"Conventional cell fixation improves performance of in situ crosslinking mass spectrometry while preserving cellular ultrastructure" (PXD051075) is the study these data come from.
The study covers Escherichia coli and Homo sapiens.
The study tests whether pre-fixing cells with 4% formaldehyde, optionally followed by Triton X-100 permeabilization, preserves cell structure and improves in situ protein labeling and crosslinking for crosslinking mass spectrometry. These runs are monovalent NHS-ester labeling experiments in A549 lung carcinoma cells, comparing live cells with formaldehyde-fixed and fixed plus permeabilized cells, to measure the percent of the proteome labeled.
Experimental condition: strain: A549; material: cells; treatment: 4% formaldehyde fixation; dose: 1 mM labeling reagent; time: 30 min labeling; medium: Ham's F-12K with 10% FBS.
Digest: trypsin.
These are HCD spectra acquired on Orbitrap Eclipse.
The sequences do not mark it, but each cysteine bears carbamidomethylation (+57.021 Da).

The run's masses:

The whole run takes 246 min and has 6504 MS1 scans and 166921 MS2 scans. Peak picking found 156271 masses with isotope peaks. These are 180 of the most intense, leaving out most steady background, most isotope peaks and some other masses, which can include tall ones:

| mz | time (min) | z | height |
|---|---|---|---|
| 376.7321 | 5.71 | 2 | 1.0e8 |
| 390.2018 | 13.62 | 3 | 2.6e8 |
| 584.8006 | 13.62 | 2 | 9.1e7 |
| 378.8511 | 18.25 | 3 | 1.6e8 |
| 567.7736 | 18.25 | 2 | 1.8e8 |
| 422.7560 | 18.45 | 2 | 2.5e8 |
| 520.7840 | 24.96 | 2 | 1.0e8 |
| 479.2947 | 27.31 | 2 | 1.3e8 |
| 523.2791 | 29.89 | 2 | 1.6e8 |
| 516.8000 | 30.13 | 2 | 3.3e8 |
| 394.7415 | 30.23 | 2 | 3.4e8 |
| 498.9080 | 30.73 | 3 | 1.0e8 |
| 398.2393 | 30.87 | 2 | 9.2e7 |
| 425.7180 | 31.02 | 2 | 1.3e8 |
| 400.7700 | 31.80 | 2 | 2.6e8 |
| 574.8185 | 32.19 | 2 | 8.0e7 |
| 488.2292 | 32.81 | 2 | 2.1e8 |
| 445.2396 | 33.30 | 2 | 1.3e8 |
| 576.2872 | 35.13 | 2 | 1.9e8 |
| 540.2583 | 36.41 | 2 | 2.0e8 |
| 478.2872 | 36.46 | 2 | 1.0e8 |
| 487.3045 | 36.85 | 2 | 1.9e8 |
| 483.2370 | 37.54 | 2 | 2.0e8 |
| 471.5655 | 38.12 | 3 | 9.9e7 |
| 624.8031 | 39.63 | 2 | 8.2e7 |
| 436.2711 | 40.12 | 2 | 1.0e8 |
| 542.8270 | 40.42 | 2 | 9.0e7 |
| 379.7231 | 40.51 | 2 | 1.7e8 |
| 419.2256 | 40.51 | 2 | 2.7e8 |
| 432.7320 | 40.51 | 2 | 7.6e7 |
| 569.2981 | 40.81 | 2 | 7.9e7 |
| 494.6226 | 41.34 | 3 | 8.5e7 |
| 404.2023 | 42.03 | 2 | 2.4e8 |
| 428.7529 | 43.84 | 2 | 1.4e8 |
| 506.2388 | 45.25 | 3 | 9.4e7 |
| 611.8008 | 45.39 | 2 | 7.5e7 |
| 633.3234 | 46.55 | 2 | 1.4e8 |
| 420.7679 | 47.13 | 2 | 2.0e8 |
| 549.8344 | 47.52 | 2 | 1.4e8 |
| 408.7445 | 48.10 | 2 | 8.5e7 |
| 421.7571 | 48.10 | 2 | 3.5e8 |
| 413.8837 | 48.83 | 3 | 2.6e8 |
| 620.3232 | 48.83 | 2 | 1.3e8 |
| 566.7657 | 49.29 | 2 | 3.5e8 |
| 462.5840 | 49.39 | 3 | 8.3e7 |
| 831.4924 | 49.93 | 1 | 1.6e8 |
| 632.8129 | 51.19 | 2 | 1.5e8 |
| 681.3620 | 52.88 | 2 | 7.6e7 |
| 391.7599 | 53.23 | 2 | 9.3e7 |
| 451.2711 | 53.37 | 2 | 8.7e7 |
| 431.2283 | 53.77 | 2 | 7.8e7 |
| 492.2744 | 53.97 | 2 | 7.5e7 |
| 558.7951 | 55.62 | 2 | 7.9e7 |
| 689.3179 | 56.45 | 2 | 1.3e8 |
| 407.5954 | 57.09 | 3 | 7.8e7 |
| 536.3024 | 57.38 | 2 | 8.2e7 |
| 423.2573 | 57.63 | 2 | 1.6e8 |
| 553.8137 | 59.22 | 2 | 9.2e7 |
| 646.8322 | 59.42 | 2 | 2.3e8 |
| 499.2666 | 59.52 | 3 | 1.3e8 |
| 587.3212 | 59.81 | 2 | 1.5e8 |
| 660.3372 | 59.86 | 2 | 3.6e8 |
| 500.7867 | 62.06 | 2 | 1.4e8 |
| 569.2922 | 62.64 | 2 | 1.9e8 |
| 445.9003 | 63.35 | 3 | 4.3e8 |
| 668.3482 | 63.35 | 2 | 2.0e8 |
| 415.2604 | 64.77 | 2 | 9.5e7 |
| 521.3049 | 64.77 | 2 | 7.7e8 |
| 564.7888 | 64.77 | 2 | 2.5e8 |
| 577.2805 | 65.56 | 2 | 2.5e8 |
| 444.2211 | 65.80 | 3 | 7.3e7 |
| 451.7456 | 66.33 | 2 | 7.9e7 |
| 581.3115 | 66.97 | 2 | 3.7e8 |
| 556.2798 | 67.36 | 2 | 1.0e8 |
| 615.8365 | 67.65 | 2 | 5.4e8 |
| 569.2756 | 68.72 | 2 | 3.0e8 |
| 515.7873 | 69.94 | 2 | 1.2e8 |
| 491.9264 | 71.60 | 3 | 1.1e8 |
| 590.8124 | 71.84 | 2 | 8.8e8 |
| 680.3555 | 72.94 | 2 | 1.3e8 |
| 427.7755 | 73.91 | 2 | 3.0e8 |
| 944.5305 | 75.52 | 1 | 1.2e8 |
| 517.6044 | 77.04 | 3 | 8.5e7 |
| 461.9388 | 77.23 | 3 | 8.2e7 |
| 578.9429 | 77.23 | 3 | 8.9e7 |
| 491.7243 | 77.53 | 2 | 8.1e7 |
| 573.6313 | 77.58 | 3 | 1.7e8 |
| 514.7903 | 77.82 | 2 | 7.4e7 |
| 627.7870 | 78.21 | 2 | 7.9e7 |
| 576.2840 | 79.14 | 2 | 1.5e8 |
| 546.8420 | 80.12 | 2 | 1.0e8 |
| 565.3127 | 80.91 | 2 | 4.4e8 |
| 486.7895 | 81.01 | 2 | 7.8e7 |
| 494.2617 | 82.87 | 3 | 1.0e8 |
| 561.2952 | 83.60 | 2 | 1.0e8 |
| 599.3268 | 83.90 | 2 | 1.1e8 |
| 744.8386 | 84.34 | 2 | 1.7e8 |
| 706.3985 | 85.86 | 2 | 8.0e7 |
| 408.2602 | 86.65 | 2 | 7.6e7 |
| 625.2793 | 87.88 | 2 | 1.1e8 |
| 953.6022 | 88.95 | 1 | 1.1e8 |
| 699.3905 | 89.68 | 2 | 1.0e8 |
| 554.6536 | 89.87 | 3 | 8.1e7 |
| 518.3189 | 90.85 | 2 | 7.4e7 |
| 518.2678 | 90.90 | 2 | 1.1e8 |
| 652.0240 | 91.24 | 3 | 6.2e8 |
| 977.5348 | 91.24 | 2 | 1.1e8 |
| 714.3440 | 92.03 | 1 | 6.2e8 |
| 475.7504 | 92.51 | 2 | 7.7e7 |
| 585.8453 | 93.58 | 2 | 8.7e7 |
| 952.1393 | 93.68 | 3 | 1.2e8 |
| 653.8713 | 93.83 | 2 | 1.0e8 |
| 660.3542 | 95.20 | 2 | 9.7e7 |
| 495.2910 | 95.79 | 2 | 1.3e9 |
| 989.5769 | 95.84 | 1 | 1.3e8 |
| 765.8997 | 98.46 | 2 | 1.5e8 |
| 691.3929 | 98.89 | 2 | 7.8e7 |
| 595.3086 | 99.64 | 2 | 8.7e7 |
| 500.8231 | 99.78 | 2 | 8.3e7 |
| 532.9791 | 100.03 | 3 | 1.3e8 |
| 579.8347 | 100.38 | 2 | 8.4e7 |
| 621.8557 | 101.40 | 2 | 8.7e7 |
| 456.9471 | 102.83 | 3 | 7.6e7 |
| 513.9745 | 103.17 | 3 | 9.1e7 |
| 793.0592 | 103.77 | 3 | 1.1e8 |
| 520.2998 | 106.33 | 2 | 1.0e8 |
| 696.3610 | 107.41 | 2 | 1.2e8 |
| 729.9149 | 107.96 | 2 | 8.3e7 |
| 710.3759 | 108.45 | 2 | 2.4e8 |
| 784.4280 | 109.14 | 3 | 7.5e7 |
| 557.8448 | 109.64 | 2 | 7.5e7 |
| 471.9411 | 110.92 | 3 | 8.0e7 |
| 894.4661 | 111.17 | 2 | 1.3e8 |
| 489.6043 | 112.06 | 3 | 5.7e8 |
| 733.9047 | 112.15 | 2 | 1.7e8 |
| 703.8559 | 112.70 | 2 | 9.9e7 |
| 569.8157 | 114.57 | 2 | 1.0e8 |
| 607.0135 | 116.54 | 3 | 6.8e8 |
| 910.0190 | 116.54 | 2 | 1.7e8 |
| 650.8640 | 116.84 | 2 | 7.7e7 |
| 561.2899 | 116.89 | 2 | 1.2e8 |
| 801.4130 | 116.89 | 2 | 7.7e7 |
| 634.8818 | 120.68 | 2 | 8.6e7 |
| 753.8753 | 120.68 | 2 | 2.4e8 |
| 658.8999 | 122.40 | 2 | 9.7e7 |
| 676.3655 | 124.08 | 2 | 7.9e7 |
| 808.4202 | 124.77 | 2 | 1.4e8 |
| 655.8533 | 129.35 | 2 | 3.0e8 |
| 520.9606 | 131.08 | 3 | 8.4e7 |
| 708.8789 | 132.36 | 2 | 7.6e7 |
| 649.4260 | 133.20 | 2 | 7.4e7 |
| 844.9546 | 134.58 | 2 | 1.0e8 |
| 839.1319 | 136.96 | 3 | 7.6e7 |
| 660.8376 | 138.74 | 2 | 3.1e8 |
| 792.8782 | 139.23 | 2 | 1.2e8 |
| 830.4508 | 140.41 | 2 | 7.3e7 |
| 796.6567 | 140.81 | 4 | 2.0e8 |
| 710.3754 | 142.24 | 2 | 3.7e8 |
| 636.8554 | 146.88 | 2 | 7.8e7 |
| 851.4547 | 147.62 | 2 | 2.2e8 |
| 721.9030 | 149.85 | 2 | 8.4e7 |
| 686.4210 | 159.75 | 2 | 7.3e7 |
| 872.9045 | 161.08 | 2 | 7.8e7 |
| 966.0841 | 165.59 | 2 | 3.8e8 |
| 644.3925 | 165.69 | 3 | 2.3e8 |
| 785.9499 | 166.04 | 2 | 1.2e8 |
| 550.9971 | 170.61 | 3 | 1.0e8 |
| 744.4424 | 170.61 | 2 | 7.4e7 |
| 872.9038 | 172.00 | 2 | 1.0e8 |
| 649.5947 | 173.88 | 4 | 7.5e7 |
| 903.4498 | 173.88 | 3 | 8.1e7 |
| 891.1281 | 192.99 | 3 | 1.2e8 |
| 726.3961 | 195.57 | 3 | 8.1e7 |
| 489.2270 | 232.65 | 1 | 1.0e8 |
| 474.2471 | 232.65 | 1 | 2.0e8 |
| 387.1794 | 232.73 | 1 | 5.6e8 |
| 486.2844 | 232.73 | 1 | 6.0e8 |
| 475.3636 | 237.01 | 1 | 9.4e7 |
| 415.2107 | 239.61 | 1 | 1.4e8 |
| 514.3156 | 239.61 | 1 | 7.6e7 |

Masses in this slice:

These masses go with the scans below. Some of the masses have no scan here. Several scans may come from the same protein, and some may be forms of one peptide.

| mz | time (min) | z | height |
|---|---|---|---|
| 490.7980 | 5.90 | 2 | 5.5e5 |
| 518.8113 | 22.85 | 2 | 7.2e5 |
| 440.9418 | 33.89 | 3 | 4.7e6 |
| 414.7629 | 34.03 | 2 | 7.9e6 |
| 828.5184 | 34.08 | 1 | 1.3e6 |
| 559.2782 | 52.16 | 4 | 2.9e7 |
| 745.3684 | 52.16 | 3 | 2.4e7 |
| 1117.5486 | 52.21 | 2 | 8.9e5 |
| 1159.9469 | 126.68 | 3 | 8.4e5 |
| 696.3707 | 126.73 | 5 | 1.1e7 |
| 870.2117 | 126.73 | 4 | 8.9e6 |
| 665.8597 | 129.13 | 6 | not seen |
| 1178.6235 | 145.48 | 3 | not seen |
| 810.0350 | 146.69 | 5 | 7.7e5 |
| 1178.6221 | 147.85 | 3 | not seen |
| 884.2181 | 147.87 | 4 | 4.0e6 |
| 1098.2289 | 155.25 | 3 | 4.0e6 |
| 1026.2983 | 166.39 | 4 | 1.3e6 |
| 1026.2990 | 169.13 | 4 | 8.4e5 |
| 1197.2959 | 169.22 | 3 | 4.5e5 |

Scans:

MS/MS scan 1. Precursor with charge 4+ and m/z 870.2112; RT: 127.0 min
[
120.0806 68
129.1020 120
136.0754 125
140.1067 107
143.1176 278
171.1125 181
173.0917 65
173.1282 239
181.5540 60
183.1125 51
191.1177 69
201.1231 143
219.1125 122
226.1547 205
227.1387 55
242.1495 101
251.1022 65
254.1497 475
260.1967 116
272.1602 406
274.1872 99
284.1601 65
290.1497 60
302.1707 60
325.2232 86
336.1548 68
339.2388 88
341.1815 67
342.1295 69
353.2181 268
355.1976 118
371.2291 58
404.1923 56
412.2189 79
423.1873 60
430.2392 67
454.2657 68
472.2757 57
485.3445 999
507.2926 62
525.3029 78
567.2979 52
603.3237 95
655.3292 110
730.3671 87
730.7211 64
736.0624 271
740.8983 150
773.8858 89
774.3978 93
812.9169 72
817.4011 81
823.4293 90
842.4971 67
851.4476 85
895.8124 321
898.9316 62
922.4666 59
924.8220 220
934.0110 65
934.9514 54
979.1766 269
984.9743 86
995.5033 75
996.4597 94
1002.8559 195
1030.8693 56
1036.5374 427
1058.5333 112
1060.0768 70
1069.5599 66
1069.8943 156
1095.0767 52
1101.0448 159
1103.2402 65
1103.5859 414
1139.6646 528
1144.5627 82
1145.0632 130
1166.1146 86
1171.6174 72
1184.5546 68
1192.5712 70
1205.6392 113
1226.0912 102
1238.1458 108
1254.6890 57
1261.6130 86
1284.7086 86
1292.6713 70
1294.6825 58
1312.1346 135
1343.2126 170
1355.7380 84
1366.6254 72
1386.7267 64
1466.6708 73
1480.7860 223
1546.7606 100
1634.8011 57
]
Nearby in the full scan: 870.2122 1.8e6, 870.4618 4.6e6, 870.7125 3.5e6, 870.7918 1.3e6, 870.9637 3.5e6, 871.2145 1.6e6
Call: GITVTAYSPLGSPDRPWAKPEDPSLLEDPKIK [secure, 99%]
Protein: Aldo-keto reductase family 1 member B10 (AKR1B10, O60218) (or a close relative)
Fragment assignments: 129.1020 y1-18; 136.0754 immonium Y; 143.1176 a2; 171.1125 b2; 173.0917 int(TA); 173.1282 int(TV-28); 183.1125 int(TV-18); 201.1231 int(TV); 226.1547 int(KP); 251.1022 int(YS); 254.1497 b3-18; 260.1967 y2; 272.1602 b3; 284.1601 int(TVT-18); 302.1707 int(TVT); 336.1548 int(TAY); 339.2388 int(PKI); 341.1815 int(DPK); 342.1295 int(PED); 353.2181 b4-18; 355.1976 int(KPE); 371.2291 b4; 423.1873 int(TAYS); 454.2657 b5-18; 472.2757 b5; 485.3445 y4; 525.3029 b6-18; 655.3292 int(PSLLED); 740.8983 y13(2+); 842.4971 y7; 895.8124 y24(3+); 924.8220 y25(3+); 979.1766 y26(3+); 1002.8559 y27(3+); 1036.5374 y28(3+); 1060.0768 y18(2+); 1069.5599 y29(3+); 1069.8943 y29(3+)+i; 1103.2402 y30(3+); 1139.6646 y10; 1166.1146 y20(2+); 1238.1458 y22(2+); 1254.6890 y11; 1294.6825 y23(2+); 1343.2126 y24(2+); 1386.7267 y25(2+); 1480.7860 y13

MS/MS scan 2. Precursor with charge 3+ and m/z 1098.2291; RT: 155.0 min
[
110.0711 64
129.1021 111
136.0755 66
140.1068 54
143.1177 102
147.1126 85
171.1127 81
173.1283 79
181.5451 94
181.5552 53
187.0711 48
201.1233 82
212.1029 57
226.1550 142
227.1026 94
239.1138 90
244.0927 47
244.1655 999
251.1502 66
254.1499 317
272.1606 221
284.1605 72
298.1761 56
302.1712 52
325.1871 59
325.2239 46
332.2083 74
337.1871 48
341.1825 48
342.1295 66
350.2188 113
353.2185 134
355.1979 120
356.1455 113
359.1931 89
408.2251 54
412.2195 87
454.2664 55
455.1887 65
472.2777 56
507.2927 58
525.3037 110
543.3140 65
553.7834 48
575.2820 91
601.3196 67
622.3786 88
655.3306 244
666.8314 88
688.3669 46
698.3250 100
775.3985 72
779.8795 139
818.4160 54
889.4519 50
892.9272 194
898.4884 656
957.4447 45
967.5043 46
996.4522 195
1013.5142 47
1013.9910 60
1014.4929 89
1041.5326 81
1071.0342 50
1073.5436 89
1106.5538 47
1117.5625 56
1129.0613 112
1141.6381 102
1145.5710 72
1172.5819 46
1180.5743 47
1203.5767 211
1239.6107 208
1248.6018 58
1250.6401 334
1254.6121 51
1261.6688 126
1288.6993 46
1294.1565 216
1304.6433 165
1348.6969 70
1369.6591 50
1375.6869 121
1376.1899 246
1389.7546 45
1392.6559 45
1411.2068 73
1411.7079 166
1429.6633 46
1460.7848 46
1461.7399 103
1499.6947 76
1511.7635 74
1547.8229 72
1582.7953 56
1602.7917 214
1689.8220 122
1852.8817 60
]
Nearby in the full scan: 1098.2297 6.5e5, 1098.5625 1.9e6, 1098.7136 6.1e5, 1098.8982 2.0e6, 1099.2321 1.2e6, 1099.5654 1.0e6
Relative to scan 1, the neutral mass is about 185.15 Da lighter. Recurring here: that scan's b2, b3 and b5. Moved by the same mass, divided by the ion's charge: scan 1's y18(2+) to 967.5043 (y16(2+) here), y20(2+) to 1073.5436 (y18(2+) here), y22(2+) to 1145.5710 (y20(2+) here), y24(2+) to 1250.6401 (y22(2+) here), y25(2+) to 1294.1565 (y23(2+) here).
Call: GITVTAYSPLGSPDRPWAK(prop)PEDPSLLEDPK [favoured, 80%]; else something else [outside chance, 20%]
Protein: Aldo-keto reductase family 1 member B10 (AKR1B10, O60218) (or a close relative), if the peptide is right
Fragment assignments: 129.1021 y1-18; 136.0755 immonium Y; 143.1177 a2; 147.1126 y1; 171.1127 b2; 173.1283 int(TV-28); 201.1233 int(TV); 226.1550 y2-18; 227.1026 int(PE); 244.1655 y2; 254.1499 b3-18; 272.1606 b3; 284.1605 int(TVT-18); 298.1761 int(SPL); 302.1712 int(TVT); 341.1825 y3-18; 342.1295 int(PED); 353.2185 b4-18; 355.1979 int(SPLG); 359.1931 y3; 454.2664 b5-18; 472.2777 b5; 525.3037 b6-18; 543.3140 b6; 601.3196 y5; 655.3306 int(PSLLED); 688.3669 b7-18; 775.3985 b8-18; 889.4519 y15(2+); 898.4884 y8; 967.5043 y16(2+); 1013.5142 y9; 1041.5326 y28(3+); 1073.5436 y18(2+); 1145.5710 y20(2+); 1239.6107 y11; 1250.6401 y22(2+); 1294.1565 y23(2+); 1375.6869 y24(2+); 1376.1899 y24(2+)+i; 1411.2068 y25(2+); 1411.7079 y25(2+)+i; 1461.7399 y26(2+)

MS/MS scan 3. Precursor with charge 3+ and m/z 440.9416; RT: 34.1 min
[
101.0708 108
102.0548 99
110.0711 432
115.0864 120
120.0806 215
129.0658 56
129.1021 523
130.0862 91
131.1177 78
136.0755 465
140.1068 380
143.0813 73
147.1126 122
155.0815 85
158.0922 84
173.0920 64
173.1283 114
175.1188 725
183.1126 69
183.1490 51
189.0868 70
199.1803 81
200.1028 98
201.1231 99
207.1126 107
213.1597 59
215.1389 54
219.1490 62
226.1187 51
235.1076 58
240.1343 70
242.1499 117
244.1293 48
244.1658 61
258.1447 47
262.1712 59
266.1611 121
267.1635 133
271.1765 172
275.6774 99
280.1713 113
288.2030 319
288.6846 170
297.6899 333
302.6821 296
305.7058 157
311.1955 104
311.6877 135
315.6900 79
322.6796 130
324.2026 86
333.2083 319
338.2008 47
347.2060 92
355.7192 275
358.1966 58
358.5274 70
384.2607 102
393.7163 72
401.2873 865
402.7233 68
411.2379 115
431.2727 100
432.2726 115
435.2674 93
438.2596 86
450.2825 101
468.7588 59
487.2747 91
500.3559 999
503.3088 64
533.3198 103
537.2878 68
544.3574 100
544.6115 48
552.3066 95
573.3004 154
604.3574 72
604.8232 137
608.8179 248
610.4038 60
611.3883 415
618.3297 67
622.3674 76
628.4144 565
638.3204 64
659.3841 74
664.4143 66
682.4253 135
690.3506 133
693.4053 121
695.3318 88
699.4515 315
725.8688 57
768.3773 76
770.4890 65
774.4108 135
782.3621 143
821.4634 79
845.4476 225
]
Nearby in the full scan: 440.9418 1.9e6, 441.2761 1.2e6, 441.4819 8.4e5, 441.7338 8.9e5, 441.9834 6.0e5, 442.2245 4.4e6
Call: HKK(prop)TAAQVLIR [probable, 90%]
Protein: Aldo-keto reductase family 1 member B10 (AKR1B10, O60218)
Fragment assignments: 101.0708 immonium Q; 110.0711 immonium H; 115.0864 int(AA-28); 143.0813 int(AA); 155.0815 int(TA-18); 158.0922 y1-17; 173.0920 int(TA); 175.1188 y1; 200.1028 int(AQ); 213.1597 int(VL); 226.1187 int(TAA-18); 244.1293 int(TAA); 266.1611 b2; 267.1635 b4-18(2+); 271.1765 y2-17; 288.2030 y2; 302.6821 b5-18(2+); 311.6877 b5(2+); 338.2008 b6-18(2+); 347.2060 b6(2+); 384.2607 y3-17; 401.2873 y3; 402.7233 b7-17(2+); 411.2379 b7(2+); 432.2726 b3-18; 435.2674 precursor-17(3+); 450.2825 b3; 500.3559 y4; 533.3198 b4-18; 604.3574 b5-18; 611.3883 y5-17; 622.3674 b5; 628.4144 y5; 682.4253 y6-17; 693.4053 b6; 699.4515 y6; 770.4890 y7; 821.4634 b7

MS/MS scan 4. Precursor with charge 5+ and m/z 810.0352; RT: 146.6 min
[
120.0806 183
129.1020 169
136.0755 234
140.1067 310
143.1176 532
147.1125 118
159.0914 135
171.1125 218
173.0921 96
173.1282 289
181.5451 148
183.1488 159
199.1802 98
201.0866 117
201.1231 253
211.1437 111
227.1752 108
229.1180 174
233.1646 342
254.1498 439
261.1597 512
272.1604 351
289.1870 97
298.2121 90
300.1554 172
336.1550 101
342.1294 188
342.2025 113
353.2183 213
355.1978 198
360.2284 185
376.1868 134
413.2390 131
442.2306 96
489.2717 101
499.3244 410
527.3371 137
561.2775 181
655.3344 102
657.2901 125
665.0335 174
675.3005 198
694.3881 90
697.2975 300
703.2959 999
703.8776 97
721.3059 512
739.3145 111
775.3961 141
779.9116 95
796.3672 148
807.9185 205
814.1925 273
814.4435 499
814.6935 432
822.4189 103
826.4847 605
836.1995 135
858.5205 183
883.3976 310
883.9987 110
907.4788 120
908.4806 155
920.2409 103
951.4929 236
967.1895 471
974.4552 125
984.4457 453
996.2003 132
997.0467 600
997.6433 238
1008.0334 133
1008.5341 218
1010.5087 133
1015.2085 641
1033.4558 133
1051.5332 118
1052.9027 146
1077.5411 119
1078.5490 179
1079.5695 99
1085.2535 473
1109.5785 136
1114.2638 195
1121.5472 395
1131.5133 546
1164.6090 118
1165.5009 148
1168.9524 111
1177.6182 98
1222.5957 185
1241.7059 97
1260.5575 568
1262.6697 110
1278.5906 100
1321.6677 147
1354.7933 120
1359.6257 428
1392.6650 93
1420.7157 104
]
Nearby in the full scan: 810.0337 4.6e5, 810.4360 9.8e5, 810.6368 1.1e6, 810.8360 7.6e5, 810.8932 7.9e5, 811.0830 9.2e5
Call: GITVTAYSPLGSPDRPWAK(prop)PEDPSLLEDPKIKEIAAK [outside chance, 30%]; else something else [favoured, 70%]
Protein: Aldo-keto reductase family 1 member B10 (AKR1B10, O60218) (or a close relative), if the peptide is right
Fragment assignments: 129.1020 y1-18; 136.0755 immonium Y; 143.1176 a2; 147.1125 y1; 159.0914 immonium W; 171.1125 b2; 201.1231 y2-17; 254.1498 b3-18; 272.1604 b3; 289.1870 y3; 336.1550 int(TAY); 342.1294 int(PED); 353.2183 b4-18; 355.1978 int(SPLG); 499.3244 y9(2+); 655.3344 int(PSLLED); 665.0335 y18(3+); 775.3961 b8-18; 826.4847 y15(2+); 883.9987 y16(2+); 967.1895 y25(3+); 996.2003 y26(3+); 997.0467 y18(2+); 997.6433 y9; 1015.2085 y27(3+); 1052.9027 y28(3+); 1085.2535 y29(3+); 1114.2638 y30(3+); 1241.7059 y11; 1354.7933 y12

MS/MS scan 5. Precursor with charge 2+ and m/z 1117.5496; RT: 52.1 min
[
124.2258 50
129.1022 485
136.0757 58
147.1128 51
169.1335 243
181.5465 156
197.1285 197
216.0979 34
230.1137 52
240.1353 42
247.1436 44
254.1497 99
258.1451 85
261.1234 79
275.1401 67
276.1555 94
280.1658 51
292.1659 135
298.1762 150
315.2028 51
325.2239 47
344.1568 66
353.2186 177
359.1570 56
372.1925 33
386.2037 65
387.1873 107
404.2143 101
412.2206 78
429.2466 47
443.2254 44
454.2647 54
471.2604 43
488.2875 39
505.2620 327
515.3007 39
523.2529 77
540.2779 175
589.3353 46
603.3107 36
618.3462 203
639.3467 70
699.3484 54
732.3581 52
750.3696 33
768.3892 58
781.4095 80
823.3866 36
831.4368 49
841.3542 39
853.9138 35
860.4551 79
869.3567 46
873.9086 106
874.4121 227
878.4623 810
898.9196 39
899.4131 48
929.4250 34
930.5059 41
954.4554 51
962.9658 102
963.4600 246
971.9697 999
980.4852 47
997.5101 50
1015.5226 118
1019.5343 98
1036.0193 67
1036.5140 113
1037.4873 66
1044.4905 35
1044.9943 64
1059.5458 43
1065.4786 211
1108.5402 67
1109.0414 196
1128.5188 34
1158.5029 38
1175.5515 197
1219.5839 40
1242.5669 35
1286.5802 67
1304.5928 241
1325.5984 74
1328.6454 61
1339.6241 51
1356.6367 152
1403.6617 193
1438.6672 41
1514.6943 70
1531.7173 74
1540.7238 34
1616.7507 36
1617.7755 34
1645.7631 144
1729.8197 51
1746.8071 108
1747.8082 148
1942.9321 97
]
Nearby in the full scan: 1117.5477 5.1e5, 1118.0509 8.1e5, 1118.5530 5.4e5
Call: YKPVTNQVECHPYLTQEK [secure, 99%]
Protein: Aldo-keto reductase family 1 member B10 (AKR1B10, O60218) (or a close relative)
Fragment assignments: 129.1022 y1-18; 136.0757 immonium Y; 147.1128 y1; 169.1335 int(PV-28); 197.1285 int(PV); 216.0979 int(TN); 230.1137 int(TQ); 258.1451 y2-18; 261.1234 int(PY); 275.1401 b2-17; 276.1555 y2; 280.1658 int(PVT-18); 292.1659 b2; 298.1762 int(PVT); 325.2239 int(KPV); 344.1568 int(TNQ); 359.1570 int(TQE); 372.1925 b3-17; 386.2037 y3-18; 387.1873 y3-17; 404.2143 y3; 412.2206 int(PVTN); 443.2254 int(VTNQ); 471.2604 b4-17; 488.2875 b4; 505.2620 y4; 540.2779 int(PVTNQ); 589.3353 b5; 603.3107 int(PYLTQ); 618.3462 y5; 639.3467 int(PVTNQV); 732.3581 int(PYLTQE); 781.4095 y6; 823.3866 y13(2+); 831.4368 b7; 860.4551 y7-18; 873.9086 y14(2+); 878.4623 y7; 930.5059 b8; 962.9658 y16-18(2+); 963.4600 y16-17(2+); 971.9697 y16(2+); 997.5101 y8-18; 1015.5226 y8; 1036.0193 y17(2+); 1036.5140 y17(2+)+i; 1044.4905 b17(2+); 1044.9943 b17(2+)+i; 1059.5458 b9; 1108.5402 precursor-18(2+); 1109.0414 precursor-17(2+); 1175.5515 y9; 1219.5839 b10; 1286.5802 y10-18; 1304.5928 y10; 1328.6454 a11; 1356.6367 b11; 1403.6617 y11; 1514.6943 y12-17; 1531.7173 y12; 1616.7507 b13; 1645.7631 y13; 1746.8071 y14; 1747.8082 y14+i; 1942.9321 y16

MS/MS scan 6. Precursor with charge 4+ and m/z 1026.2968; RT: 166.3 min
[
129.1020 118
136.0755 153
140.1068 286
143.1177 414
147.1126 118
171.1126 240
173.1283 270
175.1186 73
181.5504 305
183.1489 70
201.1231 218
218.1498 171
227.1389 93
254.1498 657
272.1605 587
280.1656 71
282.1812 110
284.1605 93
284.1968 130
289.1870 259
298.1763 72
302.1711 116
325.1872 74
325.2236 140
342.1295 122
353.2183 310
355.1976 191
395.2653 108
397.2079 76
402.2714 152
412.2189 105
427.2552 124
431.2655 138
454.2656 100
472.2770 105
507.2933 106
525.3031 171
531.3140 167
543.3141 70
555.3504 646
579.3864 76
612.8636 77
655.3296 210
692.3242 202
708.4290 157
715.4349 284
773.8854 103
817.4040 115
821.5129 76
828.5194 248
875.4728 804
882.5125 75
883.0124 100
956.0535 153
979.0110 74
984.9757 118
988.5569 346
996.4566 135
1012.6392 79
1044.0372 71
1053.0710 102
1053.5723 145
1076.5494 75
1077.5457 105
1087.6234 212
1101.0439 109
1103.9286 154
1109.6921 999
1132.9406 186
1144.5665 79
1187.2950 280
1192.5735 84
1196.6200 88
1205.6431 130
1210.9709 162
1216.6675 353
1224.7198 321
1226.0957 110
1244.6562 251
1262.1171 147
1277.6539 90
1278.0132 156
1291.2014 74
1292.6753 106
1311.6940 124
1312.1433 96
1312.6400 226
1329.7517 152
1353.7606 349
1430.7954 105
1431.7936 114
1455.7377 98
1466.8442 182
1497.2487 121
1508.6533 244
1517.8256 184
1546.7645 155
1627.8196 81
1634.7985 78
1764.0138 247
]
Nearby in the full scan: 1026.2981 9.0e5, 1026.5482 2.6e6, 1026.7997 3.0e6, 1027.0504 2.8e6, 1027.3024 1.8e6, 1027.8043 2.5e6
Relative to scan 1, this peptide measures about 624.34 Da heavier. The peaks in common include that scan's b2, b3 and b5. Shifted by that mass, divided by the ion's charge: scan 1's y4 to 1109.6921 (y9 here), y7 to 1466.8442 (y12 here), y10 to 1764.0138 (y15 here), y13(2+) to 1053.0710 (y18(2+) here), y24(3+) to 1103.9286 (y29(3+) here).
Call: GITVTAYSPLGSPDRPWAKPEDPSLLEDPK(prop)IK(prop)EIAAK [probable, 90%]
Protein: Aldo-keto reductase family 1 member B10 (AKR1B10, O60218) (or a close relative)
Fragment assignments: 129.1020 y1-18; 136.0755 immonium Y; 143.1177 a2; 147.1126 y1; 171.1126 b2; 201.1231 y2-17; 218.1498 y2; 254.1498 b3-18; 272.1605 b3; 280.1656 int(SPL-18); 282.1812 int(PK(prop)); 284.1605 int(TVT-18); 289.1870 y3; 298.1763 int(SPL); 302.1711 int(TVT); 342.1295 int(PED); 353.2183 b4-18; 355.1976 int(KPE); 395.2653 int(PK(prop)I); 397.2079 int(DPK(prop)); 402.2714 y4; 427.2552 int(IK(prop)E); 454.2656 b5-18; 472.2770 b5; 525.3031 b6-18; 531.3140 y5; 543.3141 b6; 555.3504 y9(2+); 579.3864 int(PK(prop)IK(prop)); 612.8636 y10(2+); 655.3296 int(PSLLED); 708.4290 int(PK(prop)IK(prop)E); 715.4349 y6; 821.5129 int(PK(prop)IK(prop)EI); 828.5194 y7; 882.5125 y15(2+); 883.0124 y15(2+)+i; 1012.6392 y8; 1053.0710 y18(2+); 1053.5723 y18(2+)+i; 1103.9286 y29(3+); 1109.6921 y9; 1132.9406 y30(3+); 1187.2950 y31(3+); 1210.9709 y32(3+); 1224.7198 y10; 1244.6562 b13; 1353.7606 y11; 1466.8442 y12; 1497.2487 b28(2+); 1764.0138 y15

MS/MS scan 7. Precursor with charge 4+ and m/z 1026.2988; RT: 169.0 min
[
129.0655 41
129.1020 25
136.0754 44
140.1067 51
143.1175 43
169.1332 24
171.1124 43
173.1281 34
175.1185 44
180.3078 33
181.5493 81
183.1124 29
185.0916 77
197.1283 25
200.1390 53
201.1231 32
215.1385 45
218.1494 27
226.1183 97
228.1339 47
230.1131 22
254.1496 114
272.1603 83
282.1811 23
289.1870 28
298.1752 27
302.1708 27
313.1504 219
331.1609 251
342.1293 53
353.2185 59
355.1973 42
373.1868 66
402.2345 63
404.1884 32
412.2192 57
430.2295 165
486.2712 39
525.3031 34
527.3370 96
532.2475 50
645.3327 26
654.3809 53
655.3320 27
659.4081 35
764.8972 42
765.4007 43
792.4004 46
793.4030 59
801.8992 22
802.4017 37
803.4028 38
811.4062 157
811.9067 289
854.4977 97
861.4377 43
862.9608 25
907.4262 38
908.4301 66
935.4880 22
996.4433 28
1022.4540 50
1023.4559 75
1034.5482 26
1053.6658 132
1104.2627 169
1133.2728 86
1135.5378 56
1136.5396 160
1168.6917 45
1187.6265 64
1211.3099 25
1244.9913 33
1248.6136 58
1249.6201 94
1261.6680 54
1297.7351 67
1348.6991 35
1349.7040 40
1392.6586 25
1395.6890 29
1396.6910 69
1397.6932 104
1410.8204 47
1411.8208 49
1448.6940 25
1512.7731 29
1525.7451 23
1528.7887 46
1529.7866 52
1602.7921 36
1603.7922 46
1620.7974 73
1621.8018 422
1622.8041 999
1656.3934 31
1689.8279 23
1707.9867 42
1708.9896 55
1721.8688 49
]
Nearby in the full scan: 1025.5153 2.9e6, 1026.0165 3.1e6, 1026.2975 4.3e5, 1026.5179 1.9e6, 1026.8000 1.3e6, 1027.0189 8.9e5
Call: GITVTAYSPLGSPDRPWAK(prop)PEDPSLLEDPK(prop)IKEIAAK [outside chance, 35%]; else something else [favoured, 65%]
Protein: Aldo-keto reductase family 1 member B10 (AKR1B10, O60218) (or a close relative), if the peptide is right
Fragment assignments: 129.1020 y1-18; 136.0754 immonium Y; 143.1175 a2; 171.1124 b2; 200.1390 y2-18; 201.1231 y2-17; 218.1494 y2; 254.1496 b3-18; 272.1603 b3; 289.1870 y3; 353.2185 b4-18; 525.3031 b6-18; 527.3370 y9(2+); 659.4081 y6; 793.4030 b8; 854.4977 y15(2+); 1053.6658 y9; 1168.6917 y10; 1297.7351 y11; 1410.8204 y12; 1411.8208 y12+i; 1707.9867 y15; 1708.9896 y15+i

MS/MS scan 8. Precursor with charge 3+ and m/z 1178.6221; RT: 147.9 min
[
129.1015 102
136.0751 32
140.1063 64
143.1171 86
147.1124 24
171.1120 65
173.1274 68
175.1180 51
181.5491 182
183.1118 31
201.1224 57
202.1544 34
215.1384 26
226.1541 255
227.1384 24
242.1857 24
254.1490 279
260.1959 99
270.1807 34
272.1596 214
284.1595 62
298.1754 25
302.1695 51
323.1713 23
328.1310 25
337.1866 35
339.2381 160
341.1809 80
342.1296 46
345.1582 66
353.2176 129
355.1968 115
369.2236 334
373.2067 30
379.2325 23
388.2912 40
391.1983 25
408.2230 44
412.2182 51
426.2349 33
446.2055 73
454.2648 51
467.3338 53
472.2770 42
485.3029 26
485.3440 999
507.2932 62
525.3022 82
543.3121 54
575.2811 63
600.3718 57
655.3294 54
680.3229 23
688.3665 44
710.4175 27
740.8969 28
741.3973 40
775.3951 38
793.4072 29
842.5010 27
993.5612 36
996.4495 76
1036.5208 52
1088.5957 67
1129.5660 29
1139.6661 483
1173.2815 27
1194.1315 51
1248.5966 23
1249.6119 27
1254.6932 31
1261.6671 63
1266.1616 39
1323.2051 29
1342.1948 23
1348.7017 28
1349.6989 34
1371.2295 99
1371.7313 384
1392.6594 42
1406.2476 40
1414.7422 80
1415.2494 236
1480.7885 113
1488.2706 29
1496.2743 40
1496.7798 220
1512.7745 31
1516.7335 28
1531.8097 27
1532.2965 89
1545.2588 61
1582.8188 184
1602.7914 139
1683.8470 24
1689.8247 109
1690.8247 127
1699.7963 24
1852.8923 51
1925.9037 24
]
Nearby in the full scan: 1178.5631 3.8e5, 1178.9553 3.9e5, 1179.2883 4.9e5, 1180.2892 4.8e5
Against scan 1, this peptide measures about 56.03 Da heavier. The peaks in common include that scan's b5, y2, y4, y7, y10, y11, y13 and y13(2+). Shifted by that mass, divided by the ion's charge: that scan's y20(2+) to 1194.1315, y22(2+) to 1266.1616, y24(2+) to 1371.2295, y25(2+) to 1414.7422.
Call: GITVTAYSPLGSPDRPWAK(prop)PEDPSLLEDPKIK [favoured, 80%]; else something else [outside chance, 20%]
Protein: Aldo-keto reductase family 1 member B10 (AKR1B10, O60218) (or a close relative), if the peptide is right
Fragment assignments: 129.1015 y1-18; 136.0751 immonium Y; 143.1171 a2; 147.1124 y1; 171.1120 b2; 173.1274 int(TV-28); 183.1118 int(TV-18); 201.1224 int(TV); 215.1384 int(IT); 226.1541 int(PK); 242.1857 y2-18; 254.1490 b3-18; 260.1959 y2; 272.1596 b3; 284.1595 int(TVT-18); 298.1754 int(SPL); 302.1695 int(TVT); 339.2381 int(PKI); 341.1809 int(DPK); 342.1296 int(PED); 353.2176 b4-18; 355.1968 int(SPLG); 373.2067 int(TVTA); 388.2912 y3; 454.2648 b5-18; 467.3338 y4-18; 472.2770 b5; 485.3440 y4; 525.3022 b6-18; 543.3121 b6; 600.3718 y5; 655.3294 int(PSLLED); 688.3665 b7-18; 740.8969 y13(2+); 741.3973 y13(2+)+i; 775.3951 b8-18; 793.4072 b8; 842.5010 y7; 1139.6661 y10; 1194.1315 y20(2+); 1254.6932 y11; 1266.1616 y22(2+); 1371.2295 y24(2+); 1414.7422 y25(2+); 1415.2494 y25(2+)+i; 1480.7885 y13; 1496.2743 y26(2+); 1516.7335 b28-17(2+)

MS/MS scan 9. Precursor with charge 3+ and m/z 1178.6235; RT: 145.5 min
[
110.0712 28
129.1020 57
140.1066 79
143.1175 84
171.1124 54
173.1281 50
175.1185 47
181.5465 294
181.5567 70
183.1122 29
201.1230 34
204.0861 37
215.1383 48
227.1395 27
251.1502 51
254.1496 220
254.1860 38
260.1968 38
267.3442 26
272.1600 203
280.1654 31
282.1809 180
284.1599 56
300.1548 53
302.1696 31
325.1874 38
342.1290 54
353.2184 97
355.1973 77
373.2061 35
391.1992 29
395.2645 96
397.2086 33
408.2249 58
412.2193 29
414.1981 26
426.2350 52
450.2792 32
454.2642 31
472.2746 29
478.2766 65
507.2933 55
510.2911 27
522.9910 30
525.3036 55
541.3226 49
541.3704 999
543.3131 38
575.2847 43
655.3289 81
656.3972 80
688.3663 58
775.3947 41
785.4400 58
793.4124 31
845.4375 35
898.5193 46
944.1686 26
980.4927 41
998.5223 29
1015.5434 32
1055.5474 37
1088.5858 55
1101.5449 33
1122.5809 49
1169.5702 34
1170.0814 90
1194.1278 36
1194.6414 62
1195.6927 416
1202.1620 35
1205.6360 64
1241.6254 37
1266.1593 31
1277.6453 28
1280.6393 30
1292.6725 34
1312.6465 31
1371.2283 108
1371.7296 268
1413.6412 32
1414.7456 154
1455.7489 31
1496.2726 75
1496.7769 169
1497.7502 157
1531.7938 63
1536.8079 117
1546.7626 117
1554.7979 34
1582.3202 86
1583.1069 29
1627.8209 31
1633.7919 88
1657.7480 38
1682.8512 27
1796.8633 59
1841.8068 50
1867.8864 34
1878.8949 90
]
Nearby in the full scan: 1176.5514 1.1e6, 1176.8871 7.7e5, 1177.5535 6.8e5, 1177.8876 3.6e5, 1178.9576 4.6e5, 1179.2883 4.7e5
Relative to scan 1, this peptide measures about 56.03 Da heavier. The peaks in common include that scan's b2, b3, b5 and y2. Moved by the same mass, divided by the ion's charge: that scan's y4 to 541.3704, y7 to 898.5193, y10 to 1195.6927, y13 to 1536.8079, y20(2+) to 1194.1278.
Call: GITVTAYSPLGSPDRPWAKPEDPSLLEDPK(prop)IK [probable, 85%]; else something else [outside chance, 15%]
Protein: Aldo-keto reductase family 1 member B10 (AKR1B10, O60218) (or a close relative)
Fragment assignments: 129.1020 y1-18; 143.1175 a2; 171.1124 b2; 173.1281 int(TV-28); 183.1122 int(TV-18); 201.1230 int(TV); 215.1383 int(IT); 254.1496 b3-18; 254.1860 int(PK(prop)-28); 260.1968 y2; 272.1600 b3; 282.1809 int(PK(prop)); 284.1599 int(TVT-18); 302.1696 int(TVT); 342.1290 int(PED); 353.2184 b4-18; 355.1973 int(KPE); 373.2061 int(TVTA); 395.2645 int(PK(prop)I); 397.2086 int(DPK(prop)); 426.2350 int(AKPE); 454.2642 b5-18; 472.2746 b5; 510.2911 int(DPK(prop)I); 525.3036 b6-18; 541.3704 y4; 543.3131 b6; 655.3289 int(PSLLED); 656.3972 y5; 688.3663 b7-18; 775.3947 b8-18; 785.4400 y6; 793.4124 b8; 898.5193 y7; 1170.0814 b22(2+); 1194.1278 y20(2+); 1195.6927 y10; 1266.1593 y22(2+); 1371.2283 y24(2+); 1371.7296 y24(2+)+i; 1414.7456 y25(2+); 1496.2726 y26(2+); 1496.7769 y26(2+)+i; 1531.7938 y27(2+); 1536.8079 y13; 1582.3202 y28(2+)

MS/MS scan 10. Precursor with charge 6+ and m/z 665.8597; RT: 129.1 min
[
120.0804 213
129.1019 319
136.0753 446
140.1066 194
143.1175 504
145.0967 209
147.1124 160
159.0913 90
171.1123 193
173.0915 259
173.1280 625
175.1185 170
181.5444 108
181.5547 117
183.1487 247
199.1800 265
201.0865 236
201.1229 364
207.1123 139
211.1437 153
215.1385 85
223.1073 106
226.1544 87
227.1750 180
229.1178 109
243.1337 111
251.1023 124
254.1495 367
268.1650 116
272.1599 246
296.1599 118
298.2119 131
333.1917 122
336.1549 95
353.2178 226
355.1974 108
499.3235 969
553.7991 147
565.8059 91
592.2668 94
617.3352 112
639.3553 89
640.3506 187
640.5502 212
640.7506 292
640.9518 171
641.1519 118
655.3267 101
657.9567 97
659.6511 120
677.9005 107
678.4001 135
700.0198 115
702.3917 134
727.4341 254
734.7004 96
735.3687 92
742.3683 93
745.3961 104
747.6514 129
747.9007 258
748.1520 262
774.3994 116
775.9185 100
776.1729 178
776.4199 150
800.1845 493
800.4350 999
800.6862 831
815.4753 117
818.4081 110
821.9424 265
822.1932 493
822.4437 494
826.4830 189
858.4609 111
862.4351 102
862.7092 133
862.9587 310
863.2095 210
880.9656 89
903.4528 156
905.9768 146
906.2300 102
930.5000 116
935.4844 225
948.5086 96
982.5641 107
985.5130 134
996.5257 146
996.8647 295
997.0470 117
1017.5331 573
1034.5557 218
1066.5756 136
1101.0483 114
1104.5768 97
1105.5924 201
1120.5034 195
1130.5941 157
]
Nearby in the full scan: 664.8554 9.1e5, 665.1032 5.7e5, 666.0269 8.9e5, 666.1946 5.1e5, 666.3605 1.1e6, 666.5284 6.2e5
Against scan 6, the neutral mass is about 112.04 Da lighter. The peaks in common include scan 6's b2, b3 and y1. Moved by the same mass, divided by the ion's charge: that scan's y9(2+) to 499.3235, y15(2+) to 826.4830, y18(2+) to 997.0470, y29(3+) to 1066.5756.
Call: GITVTAYSPLGSPDRPWAKPEDPSLLEDPKIKEIAAK [probable, 90%]
Protein: Aldo-keto reductase family 1 member B10 (AKR1B10, O60218) (or a close relative)
Fragment assignments: 129.1019 y1-18; 136.0753 immonium Y; 143.1175 a2; 145.0967 y3(2+); 147.1124 y1; 159.0913 immonium W; 171.1123 b2; 201.1229 y2-17; 254.1495 b3-18; 268.1650 int(PLG); 272.1599 b3; 336.1549 int(TAY); 353.2178 b4-18; 355.1974 int(KPE); 499.3235 y9(2+); 655.3267 int(PSLLED); 677.9005 y12(2+); 678.4001 y12(2+)+i; 826.4830 y15(2+); 935.4844 b18(2+); 948.5086 y17(2+); 996.5257 y27(3+); 996.8647 y27(3+)+i; 997.0470 y18(2+); 1066.5756 y29(3+)

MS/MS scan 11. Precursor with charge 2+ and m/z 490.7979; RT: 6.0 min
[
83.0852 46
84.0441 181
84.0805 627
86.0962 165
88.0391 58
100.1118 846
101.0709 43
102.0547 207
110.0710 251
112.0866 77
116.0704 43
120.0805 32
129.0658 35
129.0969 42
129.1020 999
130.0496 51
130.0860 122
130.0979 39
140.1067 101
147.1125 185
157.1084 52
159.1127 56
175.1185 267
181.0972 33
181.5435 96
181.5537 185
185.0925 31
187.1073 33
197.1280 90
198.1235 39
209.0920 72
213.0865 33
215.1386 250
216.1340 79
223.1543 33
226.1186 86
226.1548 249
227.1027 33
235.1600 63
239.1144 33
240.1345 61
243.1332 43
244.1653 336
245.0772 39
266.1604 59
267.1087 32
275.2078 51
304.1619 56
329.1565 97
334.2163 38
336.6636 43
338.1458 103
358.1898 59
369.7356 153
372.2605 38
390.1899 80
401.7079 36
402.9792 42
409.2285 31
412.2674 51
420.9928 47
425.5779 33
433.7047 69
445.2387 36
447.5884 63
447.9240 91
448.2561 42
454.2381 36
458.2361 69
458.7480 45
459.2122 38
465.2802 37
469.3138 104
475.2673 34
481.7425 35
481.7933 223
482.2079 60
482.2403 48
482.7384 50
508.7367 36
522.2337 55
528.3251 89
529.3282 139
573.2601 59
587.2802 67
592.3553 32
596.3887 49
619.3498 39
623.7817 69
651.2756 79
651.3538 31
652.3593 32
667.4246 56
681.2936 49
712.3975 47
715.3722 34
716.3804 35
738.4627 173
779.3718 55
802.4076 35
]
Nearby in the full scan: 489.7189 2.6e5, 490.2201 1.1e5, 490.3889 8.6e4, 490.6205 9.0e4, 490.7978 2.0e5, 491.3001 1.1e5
Call: EIAAK(prop)HKK [favoured, 75%]; else something else [outside chance, 25%]
Protein: Aldo-keto reductase family 1 member B10 (AKR1B10, O60218) (or a close relative), if the peptide is right
Fragment assignments: 84.0441 immonium E-18; 84.0805 immonium K-17; 86.0962 immonium L/I; 102.0547 a1; 110.0710 immonium H; 129.1020 y1-18; 130.0860 y1-17; 147.1125 y1; 215.1386 a2; 243.1332 b2; 275.2078 y2; 334.2163 y5(2+); 369.7356 y6(2+); 409.2285 b7-17(2+); 412.2674 y3; 481.7933 precursor-18(2+); 596.3887 y4; 667.4246 y5; 738.4627 y6

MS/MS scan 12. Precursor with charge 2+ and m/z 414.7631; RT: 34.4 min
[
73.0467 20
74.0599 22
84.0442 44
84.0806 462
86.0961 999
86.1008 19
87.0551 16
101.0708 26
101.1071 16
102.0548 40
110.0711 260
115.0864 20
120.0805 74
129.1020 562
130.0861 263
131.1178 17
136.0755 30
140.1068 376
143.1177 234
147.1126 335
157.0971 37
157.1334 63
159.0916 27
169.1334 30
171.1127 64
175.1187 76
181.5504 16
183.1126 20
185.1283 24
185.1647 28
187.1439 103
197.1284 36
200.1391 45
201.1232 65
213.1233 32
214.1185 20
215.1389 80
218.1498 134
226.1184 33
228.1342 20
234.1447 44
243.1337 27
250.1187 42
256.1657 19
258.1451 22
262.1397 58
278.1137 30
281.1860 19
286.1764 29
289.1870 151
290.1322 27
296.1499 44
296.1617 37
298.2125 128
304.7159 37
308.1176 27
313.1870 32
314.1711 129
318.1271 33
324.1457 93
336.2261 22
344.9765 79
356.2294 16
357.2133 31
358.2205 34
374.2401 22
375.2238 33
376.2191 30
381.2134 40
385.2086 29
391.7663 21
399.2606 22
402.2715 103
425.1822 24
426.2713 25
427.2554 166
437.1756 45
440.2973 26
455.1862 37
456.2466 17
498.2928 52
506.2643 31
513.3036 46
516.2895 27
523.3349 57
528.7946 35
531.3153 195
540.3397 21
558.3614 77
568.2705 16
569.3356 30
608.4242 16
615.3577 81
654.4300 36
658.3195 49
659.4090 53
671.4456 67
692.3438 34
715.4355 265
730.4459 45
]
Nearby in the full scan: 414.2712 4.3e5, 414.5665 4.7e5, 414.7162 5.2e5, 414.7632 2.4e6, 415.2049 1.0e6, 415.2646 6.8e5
Relative to scan 6, this peptide measures about 3273.65 Da lighter. Recurring here: that scan's y1, y2, y3, y4, y5 and y6.
Call: IK(prop)EIAAK [probable, 90%]
Protein: Aldo-keto reductase family 1 member B10 (AKR1B10, O60218) (or a close relative)
Fragment assignments: 84.0442 immonium E-18; 84.0806 immonium K-17; 86.0961 immonium L/I; 101.1071 immonium K; 102.0548 immonium E; 129.1020 y1-18; 130.0861 y1-17; 147.1126 y1; 200.1391 y2-18; 201.1232 y2-17; 218.1498 y2; 256.1657 int(IAA); 281.1860 b2-17; 289.1870 y3; 296.1617 int(EIA-18); 298.2125 b2; 314.1711 int(EIA); 358.2205 y6(2+); 385.2086 int(EIAA); 399.2606 a3; 402.2715 y4; 427.2554 b3; 498.2928 int(K(prop)EIA); 513.3036 y5-18; 531.3153 y5; 540.3397 b4; 715.4355 y6

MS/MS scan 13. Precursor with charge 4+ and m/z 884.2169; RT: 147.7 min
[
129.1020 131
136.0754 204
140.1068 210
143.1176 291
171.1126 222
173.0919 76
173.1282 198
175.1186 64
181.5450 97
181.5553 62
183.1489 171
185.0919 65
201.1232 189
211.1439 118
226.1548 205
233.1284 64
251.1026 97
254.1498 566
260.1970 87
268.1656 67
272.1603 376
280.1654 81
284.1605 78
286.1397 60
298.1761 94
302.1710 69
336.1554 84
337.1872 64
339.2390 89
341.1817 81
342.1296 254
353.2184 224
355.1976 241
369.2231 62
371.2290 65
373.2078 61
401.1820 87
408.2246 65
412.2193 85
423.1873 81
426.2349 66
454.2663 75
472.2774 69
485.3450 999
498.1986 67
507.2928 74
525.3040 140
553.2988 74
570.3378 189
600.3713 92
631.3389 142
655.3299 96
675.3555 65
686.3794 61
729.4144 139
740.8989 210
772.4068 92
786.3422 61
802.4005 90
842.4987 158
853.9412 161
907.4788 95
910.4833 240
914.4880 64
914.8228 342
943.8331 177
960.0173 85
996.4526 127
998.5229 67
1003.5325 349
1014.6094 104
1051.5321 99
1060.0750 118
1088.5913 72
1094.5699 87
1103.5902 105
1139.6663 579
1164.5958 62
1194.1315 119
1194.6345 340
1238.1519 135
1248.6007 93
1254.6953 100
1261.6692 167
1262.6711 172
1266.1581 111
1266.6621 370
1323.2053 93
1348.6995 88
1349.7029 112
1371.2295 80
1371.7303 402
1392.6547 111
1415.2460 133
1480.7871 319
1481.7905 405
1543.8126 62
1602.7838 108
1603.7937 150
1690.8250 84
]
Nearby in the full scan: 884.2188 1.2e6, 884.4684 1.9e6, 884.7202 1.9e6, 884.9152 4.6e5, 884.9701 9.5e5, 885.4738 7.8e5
Call: GITVTAYSPLGSPDRPWAK(prop)PEDPSLLEDPKIK [outside chance, 25%]; else something else [favoured, 75%]
Protein: Aldo-keto reductase family 1 member B10 (AKR1B10, O60218) (or a close relative), if the peptide is right
Fragment assignments: 129.1020 y1-18; 136.0754 immonium Y; 143.1176 a2; 171.1126 b2; 254.1498 b3-18; 260.1970 y2; 268.1656 int(PLG); 272.1603 b3; 280.1654 int(SPL-18); 284.1605 int(TVT-18); 298.1761 int(SPL); 302.1710 int(TVT); 336.1554 int(TAY); 339.2390 int(PKI); 341.1817 int(DPK); 342.1296 int(PED); 353.2184 b4-18; 355.1976 int(SPLG); 371.2290 b4; 373.2078 int(TVTA); 423.1873 int(TAYS); 454.2663 b5-18; 472.2774 b5; 485.3450 y4; 525.3040 b6-18; 570.3378 y10(2+); 600.3713 y5; 655.3299 int(PSLLED); 729.4144 y6; 740.8989 y13(2+); 842.4987 y7; 914.4880 y24(3+); 1139.6663 y10; 1194.1315 y20(2+); 1254.6953 y11; 1266.1581 y22(2+); 1371.2295 y24(2+); 1480.7871 y13; 1481.7905 y13+i

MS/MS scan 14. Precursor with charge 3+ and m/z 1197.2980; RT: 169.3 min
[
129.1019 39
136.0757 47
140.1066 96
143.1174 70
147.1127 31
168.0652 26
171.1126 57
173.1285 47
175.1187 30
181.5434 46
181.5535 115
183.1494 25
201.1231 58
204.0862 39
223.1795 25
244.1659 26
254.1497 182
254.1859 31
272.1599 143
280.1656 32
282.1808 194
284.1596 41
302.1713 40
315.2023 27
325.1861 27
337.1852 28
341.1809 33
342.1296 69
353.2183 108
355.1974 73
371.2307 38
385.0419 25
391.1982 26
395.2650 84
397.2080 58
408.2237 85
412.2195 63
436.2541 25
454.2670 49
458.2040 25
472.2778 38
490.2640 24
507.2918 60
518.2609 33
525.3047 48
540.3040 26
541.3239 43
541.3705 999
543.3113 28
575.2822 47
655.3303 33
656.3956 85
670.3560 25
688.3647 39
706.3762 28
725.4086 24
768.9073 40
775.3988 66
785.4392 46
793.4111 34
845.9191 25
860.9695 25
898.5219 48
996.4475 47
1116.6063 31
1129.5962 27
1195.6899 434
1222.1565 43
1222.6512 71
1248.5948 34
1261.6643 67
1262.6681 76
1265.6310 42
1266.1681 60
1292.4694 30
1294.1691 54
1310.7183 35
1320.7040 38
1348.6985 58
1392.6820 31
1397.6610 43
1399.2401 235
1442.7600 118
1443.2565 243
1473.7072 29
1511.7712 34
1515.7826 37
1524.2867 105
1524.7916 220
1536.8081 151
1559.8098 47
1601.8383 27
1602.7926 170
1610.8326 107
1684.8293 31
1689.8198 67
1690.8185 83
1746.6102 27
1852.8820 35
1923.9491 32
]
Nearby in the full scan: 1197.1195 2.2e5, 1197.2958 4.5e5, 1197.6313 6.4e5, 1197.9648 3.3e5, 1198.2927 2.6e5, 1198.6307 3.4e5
Relative to scan 9, this peptide measures about 56.02 Da heavier. Recurring here: scan 9's b6, b8, y4, y5, y6, y7, y10 and y13. Moved by the same mass, divided by the ion's charge: scan 9's y20(2+) to 1222.1565, y22(2+) to 1294.1691, y24(2+) to 1399.2401, y25(2+) to 1442.7600, y26(2+) to 1524.2867.
Call: GITVTAYSPLGSPDRPWAK(prop)PEDPSLLEDPK(prop)IK [probable, 90%]
Protein: Aldo-keto reductase family 1 member B10 (AKR1B10, O60218) (or a close relative)
Fragment assignments: 129.1019 y1-18; 136.0757 immonium Y; 143.1174 a2; 147.1127 y1; 171.1126 b2; 173.1285 int(TV-28); 201.1231 int(TV); 244.1659 a3; 254.1497 b3-18; 254.1859 int(K(prop)P-28); 272.1599 b3; 282.1808 int(K(prop)P); 284.1596 int(TVT-18); 302.1713 int(TVT); 342.1296 int(PED); 353.2183 b4-18; 355.1974 int(SPLG); 371.2307 b4; 395.2650 int(PK(prop)I); 397.2080 int(DPK(prop)); 454.2670 b5-18; 472.2778 b5; 525.3047 b6-18; 540.3040 int(PSLLE); 541.3705 y4; 543.3113 b6; 655.3303 int(PSLLED); 656.3956 y5; 688.3647 b7-18; 706.3762 b7; 768.9073 y13(2+); 775.3988 b8-18; 785.4392 y6; 793.4111 b8; 860.9695 y14(2+); 898.5219 y7; 1129.5962 b12-18; 1195.6899 y10; 1222.1565 y20(2+); 1222.6512 y20(2+)+i; 1294.1691 y22(2+); 1310.7183 y11; 1399.2401 y24(2+); 1442.7600 y25(2+); 1443.2565 y25(2+)+i; 1515.7826 b15; 1524.2867 y26(2+); 1524.7916 y26(2+)+i; 1536.8081 y13; 1559.8098 y27(2+)

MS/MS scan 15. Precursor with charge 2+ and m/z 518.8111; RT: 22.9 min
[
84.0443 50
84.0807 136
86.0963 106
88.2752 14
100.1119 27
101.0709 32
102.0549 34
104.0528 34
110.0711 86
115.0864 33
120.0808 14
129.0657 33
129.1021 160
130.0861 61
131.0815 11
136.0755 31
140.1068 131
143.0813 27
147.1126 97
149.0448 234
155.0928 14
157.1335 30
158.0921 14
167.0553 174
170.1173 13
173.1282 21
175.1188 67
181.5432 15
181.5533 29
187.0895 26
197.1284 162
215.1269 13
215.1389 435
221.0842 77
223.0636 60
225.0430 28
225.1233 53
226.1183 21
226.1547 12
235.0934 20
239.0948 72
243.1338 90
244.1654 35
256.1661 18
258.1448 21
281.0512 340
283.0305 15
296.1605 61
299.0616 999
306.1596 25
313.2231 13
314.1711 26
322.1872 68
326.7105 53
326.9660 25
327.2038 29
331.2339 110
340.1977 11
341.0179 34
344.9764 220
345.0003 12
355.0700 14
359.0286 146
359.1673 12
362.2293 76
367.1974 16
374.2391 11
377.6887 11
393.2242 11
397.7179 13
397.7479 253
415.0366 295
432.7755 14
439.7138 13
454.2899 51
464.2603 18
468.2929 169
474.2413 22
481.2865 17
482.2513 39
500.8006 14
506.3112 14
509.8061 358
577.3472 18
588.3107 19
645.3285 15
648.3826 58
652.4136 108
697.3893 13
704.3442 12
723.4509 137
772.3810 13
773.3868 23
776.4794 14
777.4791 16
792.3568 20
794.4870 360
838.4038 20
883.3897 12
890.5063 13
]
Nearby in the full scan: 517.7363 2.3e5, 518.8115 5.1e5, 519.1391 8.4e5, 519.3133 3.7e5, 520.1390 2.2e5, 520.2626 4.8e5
Call: EIAAK(prop)HK(prop)K [probable, 90%]
Protein: Aldo-keto reductase family 1 member B10 (AKR1B10, O60218) (or a close relative)
Fragment assignments: 84.0443 immonium E-18; 84.0807 immonium K-17; 86.0963 immonium L/I; 102.0549 a1; 110.0711 immonium H; 129.1021 y1-18; 130.0861 y1-17; 147.1126 y1; 215.1389 a2; 225.1233 b2-18; 243.1338 b2; 256.1661 int(IAA); 296.1605 b3-18; 313.2231 y2-18; 314.1711 b3; 326.7105 y4(2+); 327.2038 int(AAK(prop)); 331.2339 y2; 362.2293 y5(2+); 367.1974 b4-18; 393.2242 int(AK(prop)H); 397.7479 y6(2+); 454.2899 y7(2+); 464.2603 int(AAK(prop)H); 468.2929 y3; 506.3112 int(K(prop)HK(prop)); 509.8061 precursor-18(2+); 577.3472 int(AK(prop)HK(prop)); 652.4136 y4; 723.4509 y5; 794.4870 y6; 890.5063 b7

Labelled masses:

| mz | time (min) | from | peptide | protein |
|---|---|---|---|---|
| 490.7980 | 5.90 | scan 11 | EIAAK(prop)HKK (uncertain) | AKR1B10 (or a close relative), if the peptide is right |
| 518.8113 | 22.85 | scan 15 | EIAAK(prop)HK(prop)K | AKR1B10 (or a close relative) |
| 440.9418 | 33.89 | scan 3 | HKK(prop)TAAQVLIR | AKR1B10 |
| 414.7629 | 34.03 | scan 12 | IK(prop)EIAAK | AKR1B10 (or a close relative) |
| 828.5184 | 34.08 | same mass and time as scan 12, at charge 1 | IK(prop)EIAAK | AKR1B10 (or a close relative) |
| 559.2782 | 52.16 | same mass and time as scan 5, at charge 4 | YKPVTNQVECHPYLTQEK | AKR1B10 (or a close relative) |
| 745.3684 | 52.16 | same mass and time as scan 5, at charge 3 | YKPVTNQVECHPYLTQEK | AKR1B10 (or a close relative) |
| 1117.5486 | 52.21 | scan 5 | YKPVTNQVECHPYLTQEK | AKR1B10 (or a close relative) |
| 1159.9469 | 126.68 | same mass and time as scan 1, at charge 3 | GITVTAYSPLGSPDRPWAKPEDPSLLEDPKIK | AKR1B10 (or a close relative) |
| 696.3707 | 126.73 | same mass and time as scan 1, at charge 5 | GITVTAYSPLGSPDRPWAKPEDPSLLEDPKIK | AKR1B10 (or a close relative) |
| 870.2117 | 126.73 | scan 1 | GITVTAYSPLGSPDRPWAKPEDPSLLEDPKIK | AKR1B10 (or a close relative) |
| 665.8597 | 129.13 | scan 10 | GITVTAYSPLGSPDRPWAKPEDPSLLEDPKIKEIAAK | AKR1B10 (or a close relative) |
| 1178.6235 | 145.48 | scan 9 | GITVTAYSPLGSPDRPWAKPEDPSLLEDPK(prop)IK | AKR1B10 (or a close relative) |
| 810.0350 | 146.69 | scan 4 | GITVTAYSPLGSPDRPWAK(prop)PEDPSLLEDPKIKEIAAK (only a guess) | AKR1B10 (or a close relative), if the peptide is right |
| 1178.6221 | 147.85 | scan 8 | GITVTAYSPLGSPDRPWAK(prop)PEDPSLLEDPKIK (uncertain) | AKR1B10 (or a close relative), if the peptide is right |
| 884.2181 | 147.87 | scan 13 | GITVTAYSPLGSPDRPWAK(prop)PEDPSLLEDPKIK (only a guess) | AKR1B10 (or a close relative), if the peptide is right |
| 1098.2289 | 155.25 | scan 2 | GITVTAYSPLGSPDRPWAK(prop)PEDPSLLEDPK (uncertain) | AKR1B10 (or a close relative), if the peptide is right |
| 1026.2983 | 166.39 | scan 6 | GITVTAYSPLGSPDRPWAKPEDPSLLEDPK(prop)IK(prop)EIAAK | AKR1B10 (or a close relative) |
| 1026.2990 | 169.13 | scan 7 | GITVTAYSPLGSPDRPWAK(prop)PEDPSLLEDPK(prop)IKEIAAK (only a guess) | AKR1B10 (or a close relative), if the peptide is right |
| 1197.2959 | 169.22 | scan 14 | GITVTAYSPLGSPDRPWAK(prop)PEDPSLLEDPK(prop)IK | AKR1B10 (or a close relative) |

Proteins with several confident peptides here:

- Scans 1, 3, 5, 6, 9, 10, 12, 14 and 15: 6 peptides of Aldo-keto reductase family 1 member B10 (AKR1B10, O60218). These scans cover residues 178-195 and 204-251 of its 316 residues. 5 of the peptides could also come from a close relative. Scans 2, 4, 7, 8, 11 and 13 may belong here too.